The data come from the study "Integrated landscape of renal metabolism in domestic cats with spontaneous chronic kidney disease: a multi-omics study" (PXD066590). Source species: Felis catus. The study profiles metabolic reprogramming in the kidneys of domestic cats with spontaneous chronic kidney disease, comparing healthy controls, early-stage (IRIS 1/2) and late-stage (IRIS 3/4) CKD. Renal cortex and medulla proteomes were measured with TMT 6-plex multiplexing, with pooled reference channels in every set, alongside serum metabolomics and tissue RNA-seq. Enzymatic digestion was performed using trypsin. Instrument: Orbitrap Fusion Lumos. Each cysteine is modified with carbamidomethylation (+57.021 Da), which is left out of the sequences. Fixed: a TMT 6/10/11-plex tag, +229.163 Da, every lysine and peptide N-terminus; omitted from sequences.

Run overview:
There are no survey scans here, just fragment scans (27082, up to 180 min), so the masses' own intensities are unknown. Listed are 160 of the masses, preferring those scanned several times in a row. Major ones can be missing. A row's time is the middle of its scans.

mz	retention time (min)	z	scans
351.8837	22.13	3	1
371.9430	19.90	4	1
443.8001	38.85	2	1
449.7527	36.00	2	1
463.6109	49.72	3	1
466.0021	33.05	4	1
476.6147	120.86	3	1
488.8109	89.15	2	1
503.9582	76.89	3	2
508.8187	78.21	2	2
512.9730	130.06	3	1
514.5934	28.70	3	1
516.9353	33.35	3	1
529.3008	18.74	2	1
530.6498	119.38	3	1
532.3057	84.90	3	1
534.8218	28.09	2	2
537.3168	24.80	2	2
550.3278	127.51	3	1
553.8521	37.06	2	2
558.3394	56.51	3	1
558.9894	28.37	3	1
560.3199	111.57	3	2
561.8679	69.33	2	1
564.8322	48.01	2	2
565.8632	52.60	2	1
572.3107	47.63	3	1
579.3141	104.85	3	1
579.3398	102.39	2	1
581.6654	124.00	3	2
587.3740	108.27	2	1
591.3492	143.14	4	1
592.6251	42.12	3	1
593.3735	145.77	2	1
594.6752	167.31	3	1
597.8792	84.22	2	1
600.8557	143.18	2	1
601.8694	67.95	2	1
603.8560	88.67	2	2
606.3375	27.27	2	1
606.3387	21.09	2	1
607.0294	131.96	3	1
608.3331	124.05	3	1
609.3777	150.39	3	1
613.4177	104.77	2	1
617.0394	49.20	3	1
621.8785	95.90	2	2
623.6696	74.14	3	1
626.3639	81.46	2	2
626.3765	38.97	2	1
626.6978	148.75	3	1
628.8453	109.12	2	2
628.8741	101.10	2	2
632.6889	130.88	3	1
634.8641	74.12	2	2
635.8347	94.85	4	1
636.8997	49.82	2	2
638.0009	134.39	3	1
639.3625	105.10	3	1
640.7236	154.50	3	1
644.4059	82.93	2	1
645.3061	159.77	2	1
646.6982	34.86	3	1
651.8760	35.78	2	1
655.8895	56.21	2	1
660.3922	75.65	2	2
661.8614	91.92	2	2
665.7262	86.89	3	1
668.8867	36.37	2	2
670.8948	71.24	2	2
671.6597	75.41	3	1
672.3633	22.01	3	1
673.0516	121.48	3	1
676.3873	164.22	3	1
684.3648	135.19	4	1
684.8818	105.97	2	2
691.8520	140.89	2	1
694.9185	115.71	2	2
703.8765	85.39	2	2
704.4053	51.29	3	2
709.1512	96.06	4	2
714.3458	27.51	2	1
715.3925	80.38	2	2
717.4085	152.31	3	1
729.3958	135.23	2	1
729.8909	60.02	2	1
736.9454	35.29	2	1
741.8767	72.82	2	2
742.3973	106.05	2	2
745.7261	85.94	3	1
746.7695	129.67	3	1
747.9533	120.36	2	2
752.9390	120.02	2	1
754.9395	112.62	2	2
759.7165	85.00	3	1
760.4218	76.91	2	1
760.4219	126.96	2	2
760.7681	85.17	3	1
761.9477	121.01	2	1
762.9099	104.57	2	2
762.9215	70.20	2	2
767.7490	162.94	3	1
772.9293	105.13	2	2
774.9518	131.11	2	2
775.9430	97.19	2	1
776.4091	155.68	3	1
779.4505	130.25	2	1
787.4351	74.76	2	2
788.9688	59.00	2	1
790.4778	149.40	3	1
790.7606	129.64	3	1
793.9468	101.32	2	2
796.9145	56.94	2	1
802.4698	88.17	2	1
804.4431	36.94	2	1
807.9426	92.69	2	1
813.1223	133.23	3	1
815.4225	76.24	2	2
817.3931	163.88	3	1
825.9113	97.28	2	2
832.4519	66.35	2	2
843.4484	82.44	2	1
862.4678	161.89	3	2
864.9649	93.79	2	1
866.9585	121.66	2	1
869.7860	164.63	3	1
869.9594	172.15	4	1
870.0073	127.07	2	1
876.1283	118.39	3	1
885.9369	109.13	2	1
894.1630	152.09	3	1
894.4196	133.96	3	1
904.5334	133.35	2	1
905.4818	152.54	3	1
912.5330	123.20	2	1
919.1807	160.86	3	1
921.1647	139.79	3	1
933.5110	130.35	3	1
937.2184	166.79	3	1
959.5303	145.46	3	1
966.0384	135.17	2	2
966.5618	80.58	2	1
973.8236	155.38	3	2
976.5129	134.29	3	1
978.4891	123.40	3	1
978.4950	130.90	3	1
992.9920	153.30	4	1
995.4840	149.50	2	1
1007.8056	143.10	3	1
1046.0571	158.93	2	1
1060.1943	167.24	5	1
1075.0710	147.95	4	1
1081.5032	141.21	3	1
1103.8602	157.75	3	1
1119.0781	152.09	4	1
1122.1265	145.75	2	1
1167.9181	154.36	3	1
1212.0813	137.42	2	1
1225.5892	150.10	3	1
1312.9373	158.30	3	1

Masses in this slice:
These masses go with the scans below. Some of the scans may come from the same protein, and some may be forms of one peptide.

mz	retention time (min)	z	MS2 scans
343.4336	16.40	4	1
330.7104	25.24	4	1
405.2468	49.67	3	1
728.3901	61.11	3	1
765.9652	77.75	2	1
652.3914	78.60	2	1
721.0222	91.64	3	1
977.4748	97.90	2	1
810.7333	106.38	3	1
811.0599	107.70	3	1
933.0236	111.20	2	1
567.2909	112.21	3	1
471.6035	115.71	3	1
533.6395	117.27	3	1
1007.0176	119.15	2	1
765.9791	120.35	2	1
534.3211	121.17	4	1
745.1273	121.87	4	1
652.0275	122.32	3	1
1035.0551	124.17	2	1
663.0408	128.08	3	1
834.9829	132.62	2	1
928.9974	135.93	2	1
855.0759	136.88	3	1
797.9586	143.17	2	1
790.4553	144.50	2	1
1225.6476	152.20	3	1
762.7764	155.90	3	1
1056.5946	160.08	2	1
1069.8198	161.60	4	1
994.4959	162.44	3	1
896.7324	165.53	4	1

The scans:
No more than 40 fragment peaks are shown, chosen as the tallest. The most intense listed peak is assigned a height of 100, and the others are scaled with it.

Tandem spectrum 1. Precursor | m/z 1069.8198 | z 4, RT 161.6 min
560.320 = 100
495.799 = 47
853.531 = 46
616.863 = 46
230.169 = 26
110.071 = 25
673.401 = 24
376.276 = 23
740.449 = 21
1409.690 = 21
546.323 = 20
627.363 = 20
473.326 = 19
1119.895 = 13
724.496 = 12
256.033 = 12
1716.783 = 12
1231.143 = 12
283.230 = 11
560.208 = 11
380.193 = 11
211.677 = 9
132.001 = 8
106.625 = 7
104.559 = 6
Best candidate: TPAQLLHEIILVDDDSDFDDLKGELEEYVQK as its M+1 isotope
Assignment confidence: 90%
Next best: nothing close
Source protein: Polypeptide N-acetylgalactosaminyltransferase (GALNT11, A0ABI7ZUJ1)
Annotated peaks:
110.071,immonium H
230.169,intact tag
376.276,y1
380.193,int LHE
495.799,b7++
560.320,b8++
616.863,b9++
627.363,b4
673.401,b10++
740.449,b5
853.531,b6

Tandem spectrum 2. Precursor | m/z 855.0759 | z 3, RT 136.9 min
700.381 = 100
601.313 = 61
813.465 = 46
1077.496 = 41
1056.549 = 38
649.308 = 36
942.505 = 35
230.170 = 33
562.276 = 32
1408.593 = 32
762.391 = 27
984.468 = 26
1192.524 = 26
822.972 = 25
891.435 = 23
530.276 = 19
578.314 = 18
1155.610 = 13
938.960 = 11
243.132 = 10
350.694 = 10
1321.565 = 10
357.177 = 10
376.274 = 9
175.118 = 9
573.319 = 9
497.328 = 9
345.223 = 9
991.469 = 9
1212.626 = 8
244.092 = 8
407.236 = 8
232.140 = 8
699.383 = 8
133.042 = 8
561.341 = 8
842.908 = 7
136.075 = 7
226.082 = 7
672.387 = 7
Best candidate: DGQAVLENVSEDGEELSGCLGR
Assignment confidence: 99%
Next best: nothing close
Source protein: N-acylglucosamine 2-epimerase (RENBP, A0ABI7VT83)
Annotated peaks:
133.042,immonium C(cam)
175.118,y1
226.082,int EN-H2O
230.170,intact tag
232.140,y2
243.132,int LE
244.092,int EN
345.223,y3
357.177,int LEN
530.276,b3
562.276,y5
573.319,a4
601.313,b4
649.308,y6
672.387,a5
700.381,b5
762.391,y7
813.465,b6
891.435,y8
942.505,b7
1056.549,b8
1077.496,y10
1155.610,b9
1192.524,y11
1321.565,y12
1408.593,y13

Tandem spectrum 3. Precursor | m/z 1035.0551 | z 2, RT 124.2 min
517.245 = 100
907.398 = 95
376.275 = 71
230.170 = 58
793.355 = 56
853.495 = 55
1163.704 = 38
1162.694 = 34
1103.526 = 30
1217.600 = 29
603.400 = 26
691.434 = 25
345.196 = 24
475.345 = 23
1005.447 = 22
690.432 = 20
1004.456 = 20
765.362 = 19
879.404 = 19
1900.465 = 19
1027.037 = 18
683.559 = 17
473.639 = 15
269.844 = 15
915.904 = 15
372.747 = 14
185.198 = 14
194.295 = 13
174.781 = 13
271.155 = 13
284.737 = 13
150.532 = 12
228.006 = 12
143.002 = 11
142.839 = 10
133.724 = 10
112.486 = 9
Best candidate: DGDFENPVLYSGAVK
Assignment confidence: 99%
Next best: nothing close
Source protein: Endoplasmic reticulum resident protein 29 (ERP29, A0ABI8AEB0)
Annotated peaks:
230.170,intact tag
345.196,b1
376.275,y1
475.345,y2
517.245,b3
603.400,y4
690.432,y5
765.362,a5
793.355,b5
853.495,y6
879.404,a6
907.398,b6
1004.456,b7
1103.526,b8
1162.694,y9
1163.704,y9 iso1

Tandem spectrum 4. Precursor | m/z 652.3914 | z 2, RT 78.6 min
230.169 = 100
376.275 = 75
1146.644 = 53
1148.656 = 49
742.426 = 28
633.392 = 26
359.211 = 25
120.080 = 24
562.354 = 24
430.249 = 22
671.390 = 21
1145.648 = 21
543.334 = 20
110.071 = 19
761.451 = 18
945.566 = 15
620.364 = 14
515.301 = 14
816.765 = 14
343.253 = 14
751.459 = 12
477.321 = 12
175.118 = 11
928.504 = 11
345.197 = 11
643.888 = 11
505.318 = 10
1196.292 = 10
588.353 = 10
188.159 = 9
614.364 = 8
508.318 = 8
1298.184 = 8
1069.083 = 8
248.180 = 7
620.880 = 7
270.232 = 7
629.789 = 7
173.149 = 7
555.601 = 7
Best candidate: EALQAWK
Assignment confidence: 99%
Next best: nothing close
Source protein: N-acylglucosamine 2-epimerase (RENBP, A0ABI7VT83)
Annotated peaks:
230.169,intact tag
359.211,b1
376.275,y1
430.249,b2
543.334,b3
562.354,y2
633.392,y3
671.390,b4
742.426,b5
761.451,y4
928.504,b6
945.566,y6

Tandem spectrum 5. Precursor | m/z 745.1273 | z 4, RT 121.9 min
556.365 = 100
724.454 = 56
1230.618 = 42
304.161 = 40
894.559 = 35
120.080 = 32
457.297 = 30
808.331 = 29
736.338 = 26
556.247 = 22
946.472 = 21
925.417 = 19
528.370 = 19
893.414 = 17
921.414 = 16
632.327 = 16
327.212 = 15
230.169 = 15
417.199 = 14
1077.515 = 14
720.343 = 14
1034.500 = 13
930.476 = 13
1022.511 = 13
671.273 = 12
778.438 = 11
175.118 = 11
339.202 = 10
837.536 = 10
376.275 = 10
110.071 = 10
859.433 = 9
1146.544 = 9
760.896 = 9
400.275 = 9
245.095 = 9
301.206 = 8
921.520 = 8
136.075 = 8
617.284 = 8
Best candidate: AVGVPALGFSPM(+15.99)NCTPVLLHDHDER
Assignment confidence: 99%
Next best: nothing close
Source protein: N-acyl-aliphatic-L-amino acid amidohydrolase (GFUS, A0ABI8A0W7)
Annotated peaks:
110.071,immonium H
120.080,immonium F
175.118,y1
230.169,intact tag
245.095,int PM(+15.99)
301.206,b1
304.161,y2
339.202,int PALG
400.275,b2
457.297,b3
528.370,a4
556.247,y4
556.365,b4
617.284,y15+++
671.273,y5
724.454,b6
808.331,y6
837.536,b7
893.414,y15-CH4SO++
894.559,b8
921.414,y7
925.417,y15++
1034.500,y8
1230.618,y10

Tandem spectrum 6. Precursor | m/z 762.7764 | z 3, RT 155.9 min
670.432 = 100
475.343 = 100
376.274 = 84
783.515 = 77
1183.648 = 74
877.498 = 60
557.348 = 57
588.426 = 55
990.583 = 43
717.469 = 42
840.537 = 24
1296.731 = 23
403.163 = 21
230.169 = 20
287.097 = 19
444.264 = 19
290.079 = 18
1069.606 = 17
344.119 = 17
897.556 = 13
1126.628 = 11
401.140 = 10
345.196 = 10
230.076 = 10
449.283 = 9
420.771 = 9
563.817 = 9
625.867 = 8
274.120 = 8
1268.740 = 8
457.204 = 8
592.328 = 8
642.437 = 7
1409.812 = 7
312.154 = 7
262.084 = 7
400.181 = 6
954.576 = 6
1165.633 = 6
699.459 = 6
Best candidate: DVLILGGGDGGILCEIVK
Assignment confidence: 99%
Next best: nothing close
Source protein: PABS domain-containing protein (SMS, A0ABI7VXD0)
Annotated peaks:
230.076,int GGD
230.169,intact tag
262.084,int CE-CO
274.120,int LC
287.097,int GGGD
290.079,int CE
345.196,b1
376.274,y1
403.163,int LCE
444.264,b2
475.343,y2
557.348,b3
588.426,y3
642.437,a4
670.432,b4
699.459,y4-H2O
717.469,y4
783.515,b5
840.537,b6
877.498,y5
897.556,b7
954.576,b8
990.583,y6
1069.606,b9
1126.628,b10
1165.633,b11-H2O
1183.648,b11
1268.740,a12
1296.731,b12
1409.812,b13

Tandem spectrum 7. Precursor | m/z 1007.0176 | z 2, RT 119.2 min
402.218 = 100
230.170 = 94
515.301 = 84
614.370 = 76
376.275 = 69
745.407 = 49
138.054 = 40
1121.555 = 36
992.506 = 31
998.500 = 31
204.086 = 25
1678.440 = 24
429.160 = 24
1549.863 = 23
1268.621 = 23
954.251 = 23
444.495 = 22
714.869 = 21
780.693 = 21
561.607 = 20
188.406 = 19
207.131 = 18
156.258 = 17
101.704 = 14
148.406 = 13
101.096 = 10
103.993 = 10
Best candidate: GDIVMFEGATEEEK
Assignment confidence: 99%
Next best: nothing close
Source protein: Carboxylesterase 5A (CES5A, Q8I034)
Annotated peaks:
230.170,intact tag
376.275,y1
402.218,b2
515.301,b3
614.370,b4
745.407,b5
992.506,y7
998.500,parent-NH3++
1121.555,y8
1268.621,y9

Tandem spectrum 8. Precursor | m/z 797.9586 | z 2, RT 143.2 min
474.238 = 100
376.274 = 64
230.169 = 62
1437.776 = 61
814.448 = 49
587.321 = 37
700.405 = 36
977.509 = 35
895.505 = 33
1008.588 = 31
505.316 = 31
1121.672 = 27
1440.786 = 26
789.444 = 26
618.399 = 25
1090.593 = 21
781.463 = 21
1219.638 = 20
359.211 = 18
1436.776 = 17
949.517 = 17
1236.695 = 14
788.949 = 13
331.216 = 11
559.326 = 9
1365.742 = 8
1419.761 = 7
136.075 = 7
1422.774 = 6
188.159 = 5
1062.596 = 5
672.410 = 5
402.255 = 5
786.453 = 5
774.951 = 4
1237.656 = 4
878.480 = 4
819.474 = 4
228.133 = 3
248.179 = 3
Best candidate: EDILNYLEK
Assignment confidence: 99%
Next best: nothing close
Source protein: Dihydrolipoamide acetyltransferase component of pyruvate dehydrogenase complex (DBT, A0ABI7YYP4)
Annotated peaks:
136.075,immonium Y
228.133,int LN
230.169,intact tag
331.216,a1
359.211,b1
376.274,y1
474.238,b2
505.316,y2
559.326,a3
587.321,b3
618.399,y3
672.410,a4
700.405,b4
781.463,y4
786.453,a5
788.949,parent-H2O++
789.444,parent-NH3++
814.448,b5
878.480,y5-NH3
895.505,y5
949.517,a6
977.509,b6
1008.588,y6
1062.596,a7
1090.593,b7
1121.672,y7
1219.638,b8
1236.695,y8

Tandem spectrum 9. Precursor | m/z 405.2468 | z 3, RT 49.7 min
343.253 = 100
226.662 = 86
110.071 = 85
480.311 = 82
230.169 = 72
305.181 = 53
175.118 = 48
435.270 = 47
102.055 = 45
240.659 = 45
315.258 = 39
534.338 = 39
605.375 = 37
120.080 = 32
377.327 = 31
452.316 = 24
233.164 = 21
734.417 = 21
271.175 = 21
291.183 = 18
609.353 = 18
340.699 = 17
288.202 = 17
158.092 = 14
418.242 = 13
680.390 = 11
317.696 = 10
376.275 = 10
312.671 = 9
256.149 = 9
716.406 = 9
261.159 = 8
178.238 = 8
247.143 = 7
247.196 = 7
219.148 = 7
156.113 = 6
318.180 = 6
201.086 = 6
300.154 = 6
Best candidate: LHEAVFLR
Assignment confidence: 99%
Next best: nothing close
Source protein: N-acyl-aliphatic-L-amino acid amidohydrolase (GFUS, A0ABI8A0W7)
Annotated peaks:
102.055,immonium E
110.071,immonium H
120.080,immonium F
158.092,y1-NH3
175.118,y1
201.086,int EA
219.148,int VF-CO
230.169,intact tag
233.164,int FL-CO
240.659,b2++
247.143,int VF
261.159,int FL
271.175,y2-NH3
288.202,y2
300.154,int EAV
305.181,b3++
315.258,a1
318.180,int AVF
340.699,b4++
343.253,b1
418.242,y3-NH3
435.270,y3
452.316,a2
480.311,b2
534.338,y4
605.375,y5
609.353,b3
680.390,b4
716.406,y6-H2O
734.417,y6

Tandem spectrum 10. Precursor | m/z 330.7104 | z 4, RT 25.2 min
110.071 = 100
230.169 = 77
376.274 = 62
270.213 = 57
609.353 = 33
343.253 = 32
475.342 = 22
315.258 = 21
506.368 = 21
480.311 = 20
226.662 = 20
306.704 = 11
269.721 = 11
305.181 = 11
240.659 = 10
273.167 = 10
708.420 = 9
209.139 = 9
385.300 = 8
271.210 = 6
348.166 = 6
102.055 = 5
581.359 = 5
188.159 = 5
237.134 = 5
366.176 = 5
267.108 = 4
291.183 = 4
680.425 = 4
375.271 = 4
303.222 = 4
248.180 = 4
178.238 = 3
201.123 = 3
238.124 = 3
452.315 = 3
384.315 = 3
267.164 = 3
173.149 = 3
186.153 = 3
Best candidate: IHEVHVK
Assignment confidence: 99%
Next best: nothing close
Source protein: FAD-dependent oxidoreductase domain-containing protein 1 (FOXRED1, A0ABI7YWZ9)
Annotated peaks:
102.055,immonium E
110.071,immonium H
209.139,int VH-CO
230.169,intact tag
237.134,int VH
240.659,b2++
267.108,int HE
305.181,b3++
306.704,y3++
315.258,a1
343.253,b1
348.166,int HEV-H2O
366.176,int HEV
376.274,y1
452.315,a2
475.342,y2
480.311,b2
581.359,a3
609.353,b3
680.425,a4
708.420,b4

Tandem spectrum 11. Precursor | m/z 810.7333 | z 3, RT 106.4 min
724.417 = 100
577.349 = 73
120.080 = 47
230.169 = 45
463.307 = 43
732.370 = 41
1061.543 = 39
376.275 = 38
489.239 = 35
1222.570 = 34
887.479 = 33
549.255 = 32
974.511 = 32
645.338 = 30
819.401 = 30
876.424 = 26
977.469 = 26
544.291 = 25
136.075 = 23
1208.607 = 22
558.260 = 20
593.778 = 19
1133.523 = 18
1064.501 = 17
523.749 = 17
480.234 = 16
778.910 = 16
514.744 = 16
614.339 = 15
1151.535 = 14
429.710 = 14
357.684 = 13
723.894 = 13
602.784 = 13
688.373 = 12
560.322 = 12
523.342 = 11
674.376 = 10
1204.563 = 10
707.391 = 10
Best candidate: GEQTSSGTSSAFSSYFNSK
Assignment confidence: 99%
Next best: nothing close
Source protein: PID domain-containing protein (DAB2, A0ABI8A4X8)
Annotated peaks:
120.080,immonium F
136.075,immonium Y
230.169,intact tag
376.275,y1
463.307,y2
544.291,b3
560.322,y3-NH3
577.349,y3
645.338,b4
707.391,y4-NH3
724.417,y4
732.370,b5
819.401,b6
876.424,b7
887.479,y5
974.511,y6
977.469,b8
1061.543,y7
1064.501,b9
1133.523,b10-H2O
1151.535,b10
1204.563,b11-H2O
1208.607,y8
1222.570,b11

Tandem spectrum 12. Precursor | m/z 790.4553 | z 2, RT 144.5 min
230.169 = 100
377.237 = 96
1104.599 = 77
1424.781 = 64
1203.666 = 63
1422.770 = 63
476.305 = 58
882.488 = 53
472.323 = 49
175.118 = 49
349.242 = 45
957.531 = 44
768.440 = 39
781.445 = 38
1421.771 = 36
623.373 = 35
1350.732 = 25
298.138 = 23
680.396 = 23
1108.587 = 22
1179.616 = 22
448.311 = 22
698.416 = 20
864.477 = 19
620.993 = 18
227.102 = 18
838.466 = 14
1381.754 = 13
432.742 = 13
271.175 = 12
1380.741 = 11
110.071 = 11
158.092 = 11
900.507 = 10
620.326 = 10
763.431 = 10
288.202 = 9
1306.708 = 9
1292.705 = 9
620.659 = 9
Best candidate: FVFGTTPEAILR
Assignment confidence: 99%
Next best: nothing close
Source protein: Thrombospondin 1 (THBS1, A0ABI7YQD1)
Annotated peaks:
158.092,y1-NH3
175.118,y1
227.102,int PE
230.169,intact tag
271.175,y2-NH3
288.202,y2
298.138,int PEA
349.242,a1
377.237,b1
448.311,a2
472.323,y4
476.305,b2
623.373,b3
680.396,b4
698.416,y6
763.431,b5-H2O
781.445,b5
864.477,b6-H2O
882.488,b6
900.507,y8
957.531,y9
1104.599,y10
1108.587,b8
1179.616,b9
1203.666,y11
1292.705,b10

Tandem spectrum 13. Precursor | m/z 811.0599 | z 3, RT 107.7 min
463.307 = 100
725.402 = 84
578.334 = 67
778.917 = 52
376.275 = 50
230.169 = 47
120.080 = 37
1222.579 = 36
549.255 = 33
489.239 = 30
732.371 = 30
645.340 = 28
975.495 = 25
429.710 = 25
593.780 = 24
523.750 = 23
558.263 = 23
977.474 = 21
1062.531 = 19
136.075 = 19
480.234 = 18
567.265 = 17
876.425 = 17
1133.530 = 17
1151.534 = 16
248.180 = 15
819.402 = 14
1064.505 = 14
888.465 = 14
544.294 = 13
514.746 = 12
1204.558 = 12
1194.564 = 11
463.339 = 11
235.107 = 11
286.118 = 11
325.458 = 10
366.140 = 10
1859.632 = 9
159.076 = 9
Compared with scan 11, this peptide measures about 0.98 Da heavier. Shared peaks include scan 11's b6, b7, b8, b9, b10, b11, y1 and y2. Moved by the same mass: that scan's y3 to 578.334, y4 to 725.402, y5 to 888.465, y6 to 975.495, y7 to 1062.531.
Best candidate: GEQTSSGTSSAFSSYFN(+0.98)SK
Assignment confidence: 99%
Next best: nothing close
Source protein: PID domain-containing protein (DAB2, A0ABI8A4X8)
Annotated peaks:
120.080,immonium F
136.075,immonium Y
159.076,int GT
230.169,intact tag
235.107,int FS
376.275,y1
463.307,y2
544.294,b3
578.334,y3
645.340,b4
725.402,y4
732.371,b5
819.402,b6
876.425,b7
888.465,y5
975.495,y6
977.474,b8
1062.531,y7
1064.505,b9
1133.530,b10-H2O
1151.534,b10
1204.558,b11-H2O
1222.579,b11

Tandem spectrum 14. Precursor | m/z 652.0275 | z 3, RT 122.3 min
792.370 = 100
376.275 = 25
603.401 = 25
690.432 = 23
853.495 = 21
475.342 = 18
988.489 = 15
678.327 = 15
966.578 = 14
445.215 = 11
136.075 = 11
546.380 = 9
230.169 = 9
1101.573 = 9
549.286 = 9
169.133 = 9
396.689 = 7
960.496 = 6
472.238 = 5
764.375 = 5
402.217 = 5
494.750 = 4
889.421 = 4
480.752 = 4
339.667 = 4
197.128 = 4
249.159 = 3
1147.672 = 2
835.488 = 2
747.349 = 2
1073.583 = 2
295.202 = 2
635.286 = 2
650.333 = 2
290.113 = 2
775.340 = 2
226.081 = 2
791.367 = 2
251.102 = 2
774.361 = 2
Against scan 3, this peptide measures about 115.03 Da lighter. Shared peaks include scan 3's y1, y2, y4, y5 and y6. Shifted by that mass: scan 3's b3 to 402.217 (b2 here), b5 to 678.327 (b4 here), b6 to 792.370 (b5 here), b7 to 889.421 (b6 here), b8 to 988.489 (b7 here).
Best candidate: GDFENPVLYSGAVK
Assignment confidence: 99%
Next best: nothing close
Source protein: Endoplasmic reticulum resident protein 29 (ERP29, A0ABI8AEB0)
Annotated peaks:
136.075,immonium Y
169.133,int PV-CO
197.128,int PV
230.169,intact tag
251.102,int YS
376.275,y1
402.217,b2
475.342,y2
546.380,y3
549.286,b3
603.401,y4
650.333,a4
678.327,b4
690.432,y5
764.375,a5
774.361,b5-H2O
775.340,b5-NH3
792.370,b5
835.488,y6-H2O
853.495,y6
889.421,b6
960.496,a7
966.578,y7
988.489,b7
1073.583,a8
1101.573,b8

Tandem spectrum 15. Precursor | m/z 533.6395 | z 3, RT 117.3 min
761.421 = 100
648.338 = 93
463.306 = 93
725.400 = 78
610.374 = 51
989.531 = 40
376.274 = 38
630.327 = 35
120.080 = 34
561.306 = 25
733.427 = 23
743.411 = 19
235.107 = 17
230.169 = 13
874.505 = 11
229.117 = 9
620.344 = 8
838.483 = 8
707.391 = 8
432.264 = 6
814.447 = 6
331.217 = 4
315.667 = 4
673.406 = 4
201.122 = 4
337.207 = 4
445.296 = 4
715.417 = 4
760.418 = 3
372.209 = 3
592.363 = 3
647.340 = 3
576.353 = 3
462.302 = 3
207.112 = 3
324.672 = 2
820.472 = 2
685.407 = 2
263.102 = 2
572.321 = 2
Best candidate: TTESLIDFSK
Assignment confidence: 99%
Next best: nothing close
Source protein: 3-hydroxyacyl-CoA dehydrogenase (HADH, A0ABI7YC58)
Annotated peaks:
120.080,immonium F
201.122,int SL
207.112,int FS-CO
229.117,int ID
230.169,intact tag
235.107,int FS
263.102,int DF
331.217,b1
376.274,y1
432.264,b2
445.296,y2-H2O
463.306,y2
561.306,b3
592.363,y3-H2O
610.374,y3
620.344,a4
630.327,b4-H2O
648.338,b4
707.391,y4-H2O
725.400,y4
733.427,a5
743.411,b5-H2O
761.421,b5
820.472,y5-H2O
838.483,y5
874.505,b6
989.531,b7

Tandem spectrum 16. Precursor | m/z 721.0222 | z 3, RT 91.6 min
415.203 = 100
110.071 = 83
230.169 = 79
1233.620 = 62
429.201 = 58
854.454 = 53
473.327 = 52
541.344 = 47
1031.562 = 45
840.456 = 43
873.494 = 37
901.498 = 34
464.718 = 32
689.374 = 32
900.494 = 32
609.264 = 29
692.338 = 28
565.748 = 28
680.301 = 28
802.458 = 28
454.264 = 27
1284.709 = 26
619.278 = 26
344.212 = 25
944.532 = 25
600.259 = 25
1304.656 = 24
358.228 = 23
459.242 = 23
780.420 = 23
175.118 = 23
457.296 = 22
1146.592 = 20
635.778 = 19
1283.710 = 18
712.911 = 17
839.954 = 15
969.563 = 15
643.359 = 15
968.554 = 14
Best candidate: ICGCHASDSAALLQCLR
Assignment confidence: 99%
Next best: nothing close
Source protein: Carboxylesterase 5A (CES5A, Q8I034)
Annotated peaks:
110.071,immonium H
175.118,y1
230.169,intact tag
429.201,b5++
464.718,b6++
565.748,b8++
600.259,b9-H2O++
609.264,b9++
635.778,b10-H2O++
680.301,b11++
689.374,y5
802.458,y6
873.494,y7
944.532,y8
1031.562,y9
1146.592,y10
1233.620,y11
1304.656,y12

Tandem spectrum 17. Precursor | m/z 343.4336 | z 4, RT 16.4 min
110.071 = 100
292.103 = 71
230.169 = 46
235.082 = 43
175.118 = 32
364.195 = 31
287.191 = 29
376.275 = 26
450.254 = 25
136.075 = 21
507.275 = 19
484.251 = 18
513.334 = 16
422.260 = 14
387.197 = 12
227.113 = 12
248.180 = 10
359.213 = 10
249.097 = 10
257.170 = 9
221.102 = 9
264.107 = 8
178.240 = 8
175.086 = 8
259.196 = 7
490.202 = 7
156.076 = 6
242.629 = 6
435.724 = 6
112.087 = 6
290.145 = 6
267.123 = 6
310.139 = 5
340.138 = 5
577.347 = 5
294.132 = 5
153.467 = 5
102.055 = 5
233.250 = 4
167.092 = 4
Best candidate: GYGHSRPPDR
Assignment confidence: 99%
Next best: nothing close
Source protein: AB hydrolase-1 domain-containing protein (BPHL, A0ABI7ZMW6)
Annotated peaks:
110.071,immonium H
112.087,immonium R-NH3
136.075,immonium Y
175.118,y1
230.169,intact tag
242.629,y4++
259.196,a1
287.191,b1
290.145,y2
310.139,int PPD
364.195,y6++
387.197,y3
422.260,a2
435.724,b6-NH3++
450.254,b2
484.251,y4
507.275,b3

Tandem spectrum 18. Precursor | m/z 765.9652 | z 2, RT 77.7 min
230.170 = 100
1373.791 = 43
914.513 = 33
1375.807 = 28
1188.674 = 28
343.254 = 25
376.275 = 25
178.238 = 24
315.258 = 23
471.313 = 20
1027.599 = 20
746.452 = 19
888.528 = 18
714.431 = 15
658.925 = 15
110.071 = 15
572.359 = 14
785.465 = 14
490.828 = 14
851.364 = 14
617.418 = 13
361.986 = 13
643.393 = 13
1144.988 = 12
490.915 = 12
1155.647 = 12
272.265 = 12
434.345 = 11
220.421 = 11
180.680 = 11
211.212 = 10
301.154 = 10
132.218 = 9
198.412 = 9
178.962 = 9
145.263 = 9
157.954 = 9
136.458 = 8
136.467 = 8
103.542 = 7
Best candidate: IQTAAAELQK
Assignment confidence: 99%
Next best: nothing close
Source protein: Early endosome antigen 1 (EEA1, A0ABI7XHW7)
Annotated peaks:
230.170,intact tag
315.258,a1
343.254,b1
376.275,y1
471.313,b2
572.359,b3
617.418,y3
643.393,b4
714.431,b5
746.452,y4
785.465,b6
888.528,y6
914.513,b7
1027.599,b8
1155.647,b9
1188.674,y9

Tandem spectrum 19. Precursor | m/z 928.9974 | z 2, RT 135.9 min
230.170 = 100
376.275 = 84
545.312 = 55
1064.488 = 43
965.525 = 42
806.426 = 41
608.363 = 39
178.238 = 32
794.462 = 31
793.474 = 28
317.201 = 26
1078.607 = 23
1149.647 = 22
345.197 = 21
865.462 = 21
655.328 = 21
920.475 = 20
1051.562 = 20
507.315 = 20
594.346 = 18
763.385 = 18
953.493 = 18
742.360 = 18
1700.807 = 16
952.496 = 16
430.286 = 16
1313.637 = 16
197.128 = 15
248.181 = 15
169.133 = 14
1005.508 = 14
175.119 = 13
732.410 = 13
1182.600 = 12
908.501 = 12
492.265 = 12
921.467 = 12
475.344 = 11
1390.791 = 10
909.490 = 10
Best candidate: DFYSPLVPDSMK
Assignment confidence: 99%
Next best: nothing close
Source protein: Claudin (CLDN2, A0ABI7Y4F0)
Annotated peaks:
230.170,intact tag
317.201,a1
345.197,b1
376.275,y1
492.265,b2
507.315,y2
594.346,y3
655.328,b3
742.360,b4
806.426,y5
920.475,parent-NH3++
952.496,b6
953.493,b6 iso1
1051.562,b7

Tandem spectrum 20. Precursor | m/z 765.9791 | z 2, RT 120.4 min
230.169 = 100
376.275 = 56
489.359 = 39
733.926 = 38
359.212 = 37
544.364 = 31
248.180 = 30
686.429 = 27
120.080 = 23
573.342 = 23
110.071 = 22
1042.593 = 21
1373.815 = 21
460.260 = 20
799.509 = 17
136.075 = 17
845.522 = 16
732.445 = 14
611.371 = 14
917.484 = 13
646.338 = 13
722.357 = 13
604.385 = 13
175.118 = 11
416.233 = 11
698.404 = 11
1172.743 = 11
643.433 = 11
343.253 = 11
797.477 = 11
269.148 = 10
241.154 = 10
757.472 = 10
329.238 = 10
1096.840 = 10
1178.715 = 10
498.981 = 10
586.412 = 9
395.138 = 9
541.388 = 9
Best candidate: ETIIIQDLK
Assignment confidence: 99%
Next best: nothing close
Source protein: Early endosome antigen 1 (EEA1, A0ABI7XHW7)
Annotated peaks:
230.169,intact tag
359.212,b1
376.275,y1
460.260,b2
489.359,y2
573.342,b3
604.385,y3
686.429,b4
732.445,y4
757.472,parent-NH3++
799.509,b5
845.522,y5
1042.593,b7
1172.743,y8

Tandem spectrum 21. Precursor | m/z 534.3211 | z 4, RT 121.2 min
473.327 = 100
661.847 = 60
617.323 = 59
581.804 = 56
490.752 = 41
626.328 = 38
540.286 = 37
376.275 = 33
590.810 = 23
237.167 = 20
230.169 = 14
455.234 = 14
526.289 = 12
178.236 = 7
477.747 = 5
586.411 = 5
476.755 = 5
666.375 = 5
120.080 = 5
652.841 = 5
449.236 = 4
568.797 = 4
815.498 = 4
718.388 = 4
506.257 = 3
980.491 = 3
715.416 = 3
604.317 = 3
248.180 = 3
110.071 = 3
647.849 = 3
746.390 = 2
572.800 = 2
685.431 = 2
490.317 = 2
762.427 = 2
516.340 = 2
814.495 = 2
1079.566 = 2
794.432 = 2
Best candidate: IEGHQDAVTAALLIPK
Assignment confidence: 99%
Next best: nothing close
Source protein: FYVE-type domain-containing protein (WDFY1, A0ABI7ZIZ5)
Annotated peaks:
110.071,immonium H
230.169,intact tag
237.167,y2++
376.275,y1
455.234,b6++
473.327,y2
490.752,b7++
540.286,b8++
581.804,b9-H2O++
586.411,y3
590.810,b9++
617.323,b10-H2O++
626.328,b10++
652.841,b11-H2O++
661.847,b11++
666.375,b4
718.388,b12++
794.432,b5
980.491,b7
1079.566,b8

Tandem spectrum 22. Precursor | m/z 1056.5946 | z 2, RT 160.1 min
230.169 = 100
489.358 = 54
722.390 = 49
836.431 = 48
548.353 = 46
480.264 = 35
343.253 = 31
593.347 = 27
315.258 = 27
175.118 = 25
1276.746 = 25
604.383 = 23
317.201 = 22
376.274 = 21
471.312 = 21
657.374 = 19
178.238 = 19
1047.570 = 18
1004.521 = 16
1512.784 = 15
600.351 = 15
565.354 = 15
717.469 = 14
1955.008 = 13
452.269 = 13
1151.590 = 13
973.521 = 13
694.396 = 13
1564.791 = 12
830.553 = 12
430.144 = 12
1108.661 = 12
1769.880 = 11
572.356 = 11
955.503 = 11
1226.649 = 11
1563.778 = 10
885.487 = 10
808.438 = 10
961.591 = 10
Best candidate: SYLENPAFMLLDLK
Assignment confidence: 99%
Next best: nothing close
Source protein: Dihydrolipoamide acetyltransferase component of pyruvate dehydrogenase complex (DBT, A0ABI7YYP4)
Annotated peaks:
230.169,intact tag
317.201,b1
376.274,y1
452.269,a2
480.264,b2
489.358,y2
565.354,a3
593.347,b3
604.383,y3
694.396,a4
717.469,y4
722.390,b4
808.438,a5
830.553,y5
836.431,b5
961.591,y6
1004.521,b7
1108.661,y7
1151.590,b8
1276.746,y9

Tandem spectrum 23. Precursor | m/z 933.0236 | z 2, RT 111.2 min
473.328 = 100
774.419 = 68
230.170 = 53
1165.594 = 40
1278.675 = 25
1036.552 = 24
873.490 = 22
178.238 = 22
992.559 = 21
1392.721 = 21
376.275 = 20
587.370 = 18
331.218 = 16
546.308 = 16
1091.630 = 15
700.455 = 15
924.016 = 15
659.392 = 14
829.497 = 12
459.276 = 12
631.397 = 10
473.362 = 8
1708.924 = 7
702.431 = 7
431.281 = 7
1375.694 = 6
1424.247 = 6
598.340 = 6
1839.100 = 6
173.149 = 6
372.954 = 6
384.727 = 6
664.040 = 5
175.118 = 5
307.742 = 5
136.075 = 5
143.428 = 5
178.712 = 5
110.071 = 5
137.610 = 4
Best candidate: TQSLDVYELNPK
Assignment confidence: 99%
Next best: nothing close
Source protein: Acid ceramidase (ASAH1, A0ABI7WUS1)
Annotated peaks:
136.075,immonium Y
230.170,intact tag
331.218,b1
376.275,y1
431.281,a2
459.276,b2
473.328,y2
546.308,b3
587.370,y3
631.397,a4
659.392,b4
700.455,y4
774.419,b5
829.497,y5
873.490,b6
924.016,parent-H2O++
992.559,y6
1036.552,b7
1091.630,y7
1165.594,b8
1278.675,b9
1375.694,b10-NH3
1392.721,b10

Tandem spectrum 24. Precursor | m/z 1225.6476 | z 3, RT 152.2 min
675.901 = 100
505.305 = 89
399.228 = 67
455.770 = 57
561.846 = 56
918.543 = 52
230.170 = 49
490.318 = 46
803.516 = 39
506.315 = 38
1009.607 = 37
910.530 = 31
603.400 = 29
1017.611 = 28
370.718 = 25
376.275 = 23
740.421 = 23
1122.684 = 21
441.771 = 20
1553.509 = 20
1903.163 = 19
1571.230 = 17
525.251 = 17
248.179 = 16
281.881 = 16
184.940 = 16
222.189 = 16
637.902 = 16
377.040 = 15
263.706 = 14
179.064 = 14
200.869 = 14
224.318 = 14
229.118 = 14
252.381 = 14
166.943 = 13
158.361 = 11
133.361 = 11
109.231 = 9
Best candidate: IYPHGLVLLDLQSYDGDSQGQEVDSLLNK
Assignment confidence: 90%
Next best: nothing close
Source protein: PABS domain-containing protein (SMS, A0ABI7VXD0)
Annotated peaks:
229.118,int LD
230.170,intact tag
370.718,b4++
376.275,y1
399.228,b5++
455.770,b6++
490.318,y2
505.305,b7++
506.315,b2
561.846,b8++
603.400,y3
675.901,b10++
740.421,b4
803.516,y5
910.530,b6
918.543,y6
1009.607,b7
1017.611,y7
1122.684,b8

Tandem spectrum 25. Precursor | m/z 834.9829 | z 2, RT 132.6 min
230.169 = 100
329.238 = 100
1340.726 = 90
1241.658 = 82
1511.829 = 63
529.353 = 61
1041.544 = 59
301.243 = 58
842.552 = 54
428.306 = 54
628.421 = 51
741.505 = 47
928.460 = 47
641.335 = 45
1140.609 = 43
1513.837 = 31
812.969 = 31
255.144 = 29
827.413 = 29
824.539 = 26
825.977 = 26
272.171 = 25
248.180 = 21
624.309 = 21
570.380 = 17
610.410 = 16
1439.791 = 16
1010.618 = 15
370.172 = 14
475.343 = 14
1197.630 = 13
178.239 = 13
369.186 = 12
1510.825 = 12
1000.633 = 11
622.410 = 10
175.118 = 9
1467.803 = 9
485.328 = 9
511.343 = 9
Best candidate: VVTVLTWPGTNPR
Assignment confidence: 99%
Next best: nothing close
Source protein: N-acyl-aliphatic-L-amino acid amidohydrolase (GFUS, A0ABI8A0W7)
Annotated peaks:
175.118,y1
230.169,intact tag
255.144,y2-NH3
272.171,y2
301.243,a1
329.238,b1
369.186,y3-NH3
370.172,int PGTN
428.306,b2
511.343,b3-H2O
529.353,b3
610.410,b4-H2O
624.309,y6-NH3
628.421,b4
641.335,y6
741.505,b5
824.539,b6-H2O
825.977,parent-H2O++
827.413,y7
842.552,b6
928.460,y8
1010.618,b7-H2O
1041.544,y9
1140.609,y10
1241.658,y11
1340.726,y12

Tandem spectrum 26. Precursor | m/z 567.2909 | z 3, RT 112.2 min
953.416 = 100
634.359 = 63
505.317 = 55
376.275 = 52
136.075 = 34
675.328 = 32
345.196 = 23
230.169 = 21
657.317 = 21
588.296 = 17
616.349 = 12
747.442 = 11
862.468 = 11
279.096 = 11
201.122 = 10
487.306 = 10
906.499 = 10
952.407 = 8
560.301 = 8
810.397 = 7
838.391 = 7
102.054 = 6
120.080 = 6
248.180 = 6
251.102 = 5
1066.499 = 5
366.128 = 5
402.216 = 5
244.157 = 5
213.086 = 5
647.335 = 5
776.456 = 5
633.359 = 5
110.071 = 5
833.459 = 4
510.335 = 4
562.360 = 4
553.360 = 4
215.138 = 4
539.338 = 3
Best candidate: N(+0.98)GWSYDIEEK
Assignment confidence: 99%
Next best: nothing close
Source protein: NADH dehydrogenase [ubiquinone] iron-sulfur protein 4, mitochondrial (NDUFS4, A0ABI7XRE6)
Annotated peaks:
102.054,immonium E
136.075,immonium Y
230.169,intact tag
244.157,y2-H2O++
251.102,int SY
279.096,int YD
345.196,b1
366.128,int SYD
376.275,y1
402.216,b2
487.306,y2-H2O
505.317,y2
560.301,a3
588.296,b3
616.349,y3-H2O
634.359,y3
647.335,a4
657.317,b4-H2O
675.328,b4
747.442,y4
810.397,a5
838.391,b5
862.468,y5
953.416,b6
1066.499,b7

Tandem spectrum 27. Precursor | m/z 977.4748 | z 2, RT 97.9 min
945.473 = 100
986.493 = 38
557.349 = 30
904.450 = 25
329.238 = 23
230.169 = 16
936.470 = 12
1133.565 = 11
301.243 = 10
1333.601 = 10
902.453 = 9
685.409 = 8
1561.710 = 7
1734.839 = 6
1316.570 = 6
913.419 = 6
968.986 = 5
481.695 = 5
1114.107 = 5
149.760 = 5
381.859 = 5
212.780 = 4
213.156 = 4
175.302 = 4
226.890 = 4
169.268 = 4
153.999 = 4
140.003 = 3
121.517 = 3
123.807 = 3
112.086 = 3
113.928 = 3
Best candidate: VLDQGEDFPVSEM(+15.99)SR
Assignment confidence: 90%
Next best: nothing close
Source protein: Endoplasmic reticulum resident protein 29 (ERP29, A0ABI8AEB0)
Annotated peaks:
112.086,immonium R-NH3
230.169,intact tag
301.243,a1
329.238,b1
557.349,b3
685.409,b4
904.450,y8-CH4SO
945.473,parent-CH4SO++
986.493,b7
1133.565,b8
1333.601,y12-CH4SO
1561.710,y14-CH4SO

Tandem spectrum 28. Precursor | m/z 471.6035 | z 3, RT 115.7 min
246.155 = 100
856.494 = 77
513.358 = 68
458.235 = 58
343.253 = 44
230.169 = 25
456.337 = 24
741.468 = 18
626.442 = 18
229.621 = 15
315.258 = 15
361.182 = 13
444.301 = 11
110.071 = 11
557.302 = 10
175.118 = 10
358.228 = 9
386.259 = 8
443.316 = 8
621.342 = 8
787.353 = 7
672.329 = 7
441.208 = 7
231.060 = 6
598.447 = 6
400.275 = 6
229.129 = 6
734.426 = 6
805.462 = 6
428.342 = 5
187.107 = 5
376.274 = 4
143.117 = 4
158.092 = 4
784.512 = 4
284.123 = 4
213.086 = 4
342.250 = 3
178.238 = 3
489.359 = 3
Best candidate: LIGIDDVPDAR
Assignment confidence: 99%
Next best: nothing close
Source protein: PID domain-containing protein (DAB2, A0ABI8A4X8)
Annotated peaks:
158.092,y1-NH3
175.118,y1
213.086,int PD
229.129,y2-NH3
229.621,y4++
230.169,intact tag
231.060,int DD
246.155,y2
284.123,int PDA
315.258,a1
343.253,b1
361.182,y3
428.342,a2
441.208,y4-NH3
456.337,b2
458.235,y4
513.358,b3
557.302,y5
598.447,a4
626.442,b4
672.329,y6
741.468,b5
787.353,y7
856.494,b6

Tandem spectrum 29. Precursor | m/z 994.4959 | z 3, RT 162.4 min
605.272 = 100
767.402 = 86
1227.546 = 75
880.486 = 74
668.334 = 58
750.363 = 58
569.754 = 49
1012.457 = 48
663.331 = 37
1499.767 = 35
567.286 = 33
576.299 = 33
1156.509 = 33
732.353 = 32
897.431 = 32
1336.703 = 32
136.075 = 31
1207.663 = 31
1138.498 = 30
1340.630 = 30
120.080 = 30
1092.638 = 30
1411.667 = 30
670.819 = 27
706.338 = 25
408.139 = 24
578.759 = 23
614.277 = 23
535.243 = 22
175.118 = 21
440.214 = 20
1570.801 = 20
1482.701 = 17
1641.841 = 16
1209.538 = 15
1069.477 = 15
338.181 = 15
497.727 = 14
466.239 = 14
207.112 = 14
Best candidate: MGSASSFDGSALAAYEDVLIVTTQYR
Assignment confidence: 99%
Next best: nothing close
Source protein: Carboxylesterase 5A (CES5A, Q8I034)
Annotated peaks:
120.080,immonium F
136.075,immonium Y
175.118,y1
338.181,y2
408.139,int YED
466.239,y3
567.286,y4
576.299,b4
663.331,b5
668.334,y5
732.353,b6-H2O
750.363,b6
767.402,y6
880.486,y7
897.431,b7
1012.457,b8
1069.477,b9
1092.638,y9
1138.498,b10-H2O
1156.509,b10
1207.663,y10
1209.538,b11-H2O
1227.546,b11
1336.703,y11
1340.630,b12
1411.667,b13
1482.701,b14
1499.767,y12
1570.801,y13
1641.841,y14

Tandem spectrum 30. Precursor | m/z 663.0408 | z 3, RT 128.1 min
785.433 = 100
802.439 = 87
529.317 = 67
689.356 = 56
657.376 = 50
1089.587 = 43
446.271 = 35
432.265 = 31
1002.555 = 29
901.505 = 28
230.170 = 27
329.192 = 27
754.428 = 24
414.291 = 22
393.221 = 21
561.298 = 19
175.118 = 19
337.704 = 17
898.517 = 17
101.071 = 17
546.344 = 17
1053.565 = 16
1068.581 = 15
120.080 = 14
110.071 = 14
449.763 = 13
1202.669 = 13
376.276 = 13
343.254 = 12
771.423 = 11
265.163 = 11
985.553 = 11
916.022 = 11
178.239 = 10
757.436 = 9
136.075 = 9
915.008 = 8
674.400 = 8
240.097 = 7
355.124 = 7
Best candidate: LADQQLSTVIQDTAVR
Assignment confidence: 99%
Next best: nothing close
Source protein: sn-1-specific diacylglycerol lipase ABHD11 (ABHD11, A0ABI8A0M6)
Annotated peaks:
101.071,immonium Q
175.118,y1
230.170,intact tag
343.254,b1
414.291,b2
446.271,y4
529.317,b3
561.298,y5
657.376,b4
689.356,y6
757.436,a5
785.433,b5
802.439,y7
898.517,b6
901.505,y8
985.553,b7
1002.555,y9
1068.581,b8-H2O
1089.587,y10
1202.669,y11

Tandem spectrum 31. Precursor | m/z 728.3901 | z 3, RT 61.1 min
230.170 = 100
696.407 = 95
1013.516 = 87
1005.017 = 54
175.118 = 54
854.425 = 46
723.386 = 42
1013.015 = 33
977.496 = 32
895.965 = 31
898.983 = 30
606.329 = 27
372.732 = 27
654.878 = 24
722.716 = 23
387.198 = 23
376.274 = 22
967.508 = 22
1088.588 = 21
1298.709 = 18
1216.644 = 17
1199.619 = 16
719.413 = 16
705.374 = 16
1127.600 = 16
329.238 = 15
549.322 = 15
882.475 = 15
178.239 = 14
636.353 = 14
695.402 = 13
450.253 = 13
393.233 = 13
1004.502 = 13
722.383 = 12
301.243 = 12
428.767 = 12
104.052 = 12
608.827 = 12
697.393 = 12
Best candidate: YGVSSMIQSQEKPDR
Assignment confidence: 99%
Next best: nothing close
Source protein: Aspartate--tRNA ligase, cytoplasmic (DARS1, A0ABI7YHC1)
Annotated peaks:
104.052,immonium M
175.118,y1
230.170,intact tag
372.732,y4++
387.198,y3
393.233,b1
450.253,b2
549.322,b3
608.827,y8++
636.353,b4
705.374,b5-H2O
722.383,parent-H2O+++
722.716,parent-NH3+++
723.386,b5
854.425,b6
895.965,y14++
898.983,b12++
967.508,b7
1005.017,b14++
1088.588,y7
1199.619,y8-NH3
1216.644,y8

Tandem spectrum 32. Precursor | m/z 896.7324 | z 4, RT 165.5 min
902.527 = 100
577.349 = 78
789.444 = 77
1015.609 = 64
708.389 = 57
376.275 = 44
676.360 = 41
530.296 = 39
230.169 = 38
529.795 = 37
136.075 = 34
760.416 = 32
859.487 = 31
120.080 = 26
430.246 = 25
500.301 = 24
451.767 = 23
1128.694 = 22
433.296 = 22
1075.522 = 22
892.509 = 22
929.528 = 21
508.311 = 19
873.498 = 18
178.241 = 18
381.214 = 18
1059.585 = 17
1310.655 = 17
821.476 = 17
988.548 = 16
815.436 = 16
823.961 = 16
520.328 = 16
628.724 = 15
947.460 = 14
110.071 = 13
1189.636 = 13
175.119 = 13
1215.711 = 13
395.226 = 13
Best candidate: QFGNILILSGDVNLAESDLAYTQAIMGSGK
Assignment confidence: 90%
Next best: nothing close
Source protein: PABS domain-containing protein (SMS, A0ABI7VXD0)
Annotated peaks:
120.080,immonium F
136.075,immonium Y
230.169,intact tag
376.275,y1
433.296,y2
520.328,y3
577.349,y4
676.360,b4
708.389,y5
789.444,b5
821.476,y6
892.509,y7
902.527,b6
1015.609,b7
1128.694,b8

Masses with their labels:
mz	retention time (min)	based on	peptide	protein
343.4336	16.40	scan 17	GYGHSRPPDR	BPHL
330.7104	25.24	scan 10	IHEVHVK	FOXRED1
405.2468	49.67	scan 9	LHEAVFLR	GFUS
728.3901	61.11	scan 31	YGVSSMIQSQEKPDR	DARS1
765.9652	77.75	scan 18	IQTAAAELQK	EEA1
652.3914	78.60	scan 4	EALQAWK	RENBP
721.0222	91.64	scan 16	ICGCHASDSAALLQCLR	CES5A
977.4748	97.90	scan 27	VLDQGEDFPVSEM(+15.99)SR	ERP29
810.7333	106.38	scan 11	GEQTSSGTSSAFSSYFNSK	DAB2
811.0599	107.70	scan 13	GEQTSSGTSSAFSSYFN(+0.98)SK	DAB2
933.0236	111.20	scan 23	TQSLDVYELNPK	ASAH1
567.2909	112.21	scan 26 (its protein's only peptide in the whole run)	N(+0.98)GWSYDIEEK	NDUFS4 (rests on one peptide)
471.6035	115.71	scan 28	LIGIDDVPDAR	DAB2
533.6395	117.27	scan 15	TTESLIDFSK	HADH
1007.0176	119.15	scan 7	GDIVMFEGATEEEK	CES5A
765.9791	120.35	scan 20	ETIIIQDLK	EEA1
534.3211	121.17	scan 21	IEGHQDAVTAALLIPK	WDFY1
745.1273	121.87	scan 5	AVGVPALGFSPM(+15.99)NCTPVLLHDHDER	GFUS
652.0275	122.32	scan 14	GDFENPVLYSGAVK	ERP29
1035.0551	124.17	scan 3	DGDFENPVLYSGAVK	ERP29
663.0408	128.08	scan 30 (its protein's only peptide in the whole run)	LADQQLSTVIQDTAVR	ABHD11 (rests on one peptide)
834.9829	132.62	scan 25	VVTVLTWPGTNPR	GFUS
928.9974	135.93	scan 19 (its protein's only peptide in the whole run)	DFYSPLVPDSMK	CLDN2 (rests on one peptide)
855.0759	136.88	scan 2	DGQAVLENVSEDGEELSGCLGR	RENBP
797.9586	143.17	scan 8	EDILNYLEK	DBT
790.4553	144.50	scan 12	FVFGTTPEAILR	THBS1
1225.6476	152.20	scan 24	IYPHGLVLLDLQSYDGDSQGQEVDSLLNK	SMS
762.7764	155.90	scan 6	DVLILGGGDGGILCEIVK	SMS
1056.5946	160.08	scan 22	SYLENPAFMLLDLK	DBT
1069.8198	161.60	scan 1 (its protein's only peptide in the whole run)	TPAQLLHEIILVDDDSDFDDLKGELEEYVQK as its M+1 isotope	GALNT11 (rests on one peptide)
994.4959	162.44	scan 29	MGSASSFDGSALAAYEDVLIVTTQYR	CES5A
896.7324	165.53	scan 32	QFGNILILSGDVNLAESDLAYTQAIMGSGK	SMS

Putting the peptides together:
- Scans 2 and 4: 2 peptides of N-acylglucosamine 2-epimerase (RENBP, A0ABI7VT83). These scans cover residues 38-44 and 253-274 of its 572 residues.
- Scans 3, 14 and 27: 3 peptides of Endoplasmic reticulum resident protein 29 (ERP29, A0ABI8AEB0). These scans cover residues 123-137 and 209-223 of its 261 residues.
- Scans 5, 9 and 25: 3 peptides of N-acyl-aliphatic-L-amino acid amidohydrolase (GFUS, A0ABI8A0W7). These scans cover residues 109-121 and 404-436 of its 458 residues.
- Scans 6, 24 and 32: 3 peptides of PABS domain-containing protein (SMS, A0ABI7VXD0). These scans cover residues 174-202, 267-296 and 303-320 of its 476 residues.
- Scans 7, 16 and 29: 3 peptides of Carboxylesterase 5A (CES5A, Q8I034). These scans cover residues 151-176, 278-294 and 469-482 of its 545 residues.
- Scans 8 and 22: 2 peptides of Dihydrolipoamide acetyltransferase component of pyruvate dehydrogenase complex (DBT, A0ABI7YYP4). These scans cover residues 210-218 and 476-489 of its 489 residues.
- Scans 11, 13 and 28: 2 peptides of PID domain-containing protein (DAB2, A0ABI8A4X8). These scans cover residues 54-64 and 671-689 of its 769 residues.
- Scans 18 and 20: 2 peptides of Early endosome antigen 1 (EEA1, A0ABI7XHW7). These scans cover residues 202-210 and 841-850 of its 1418 residues.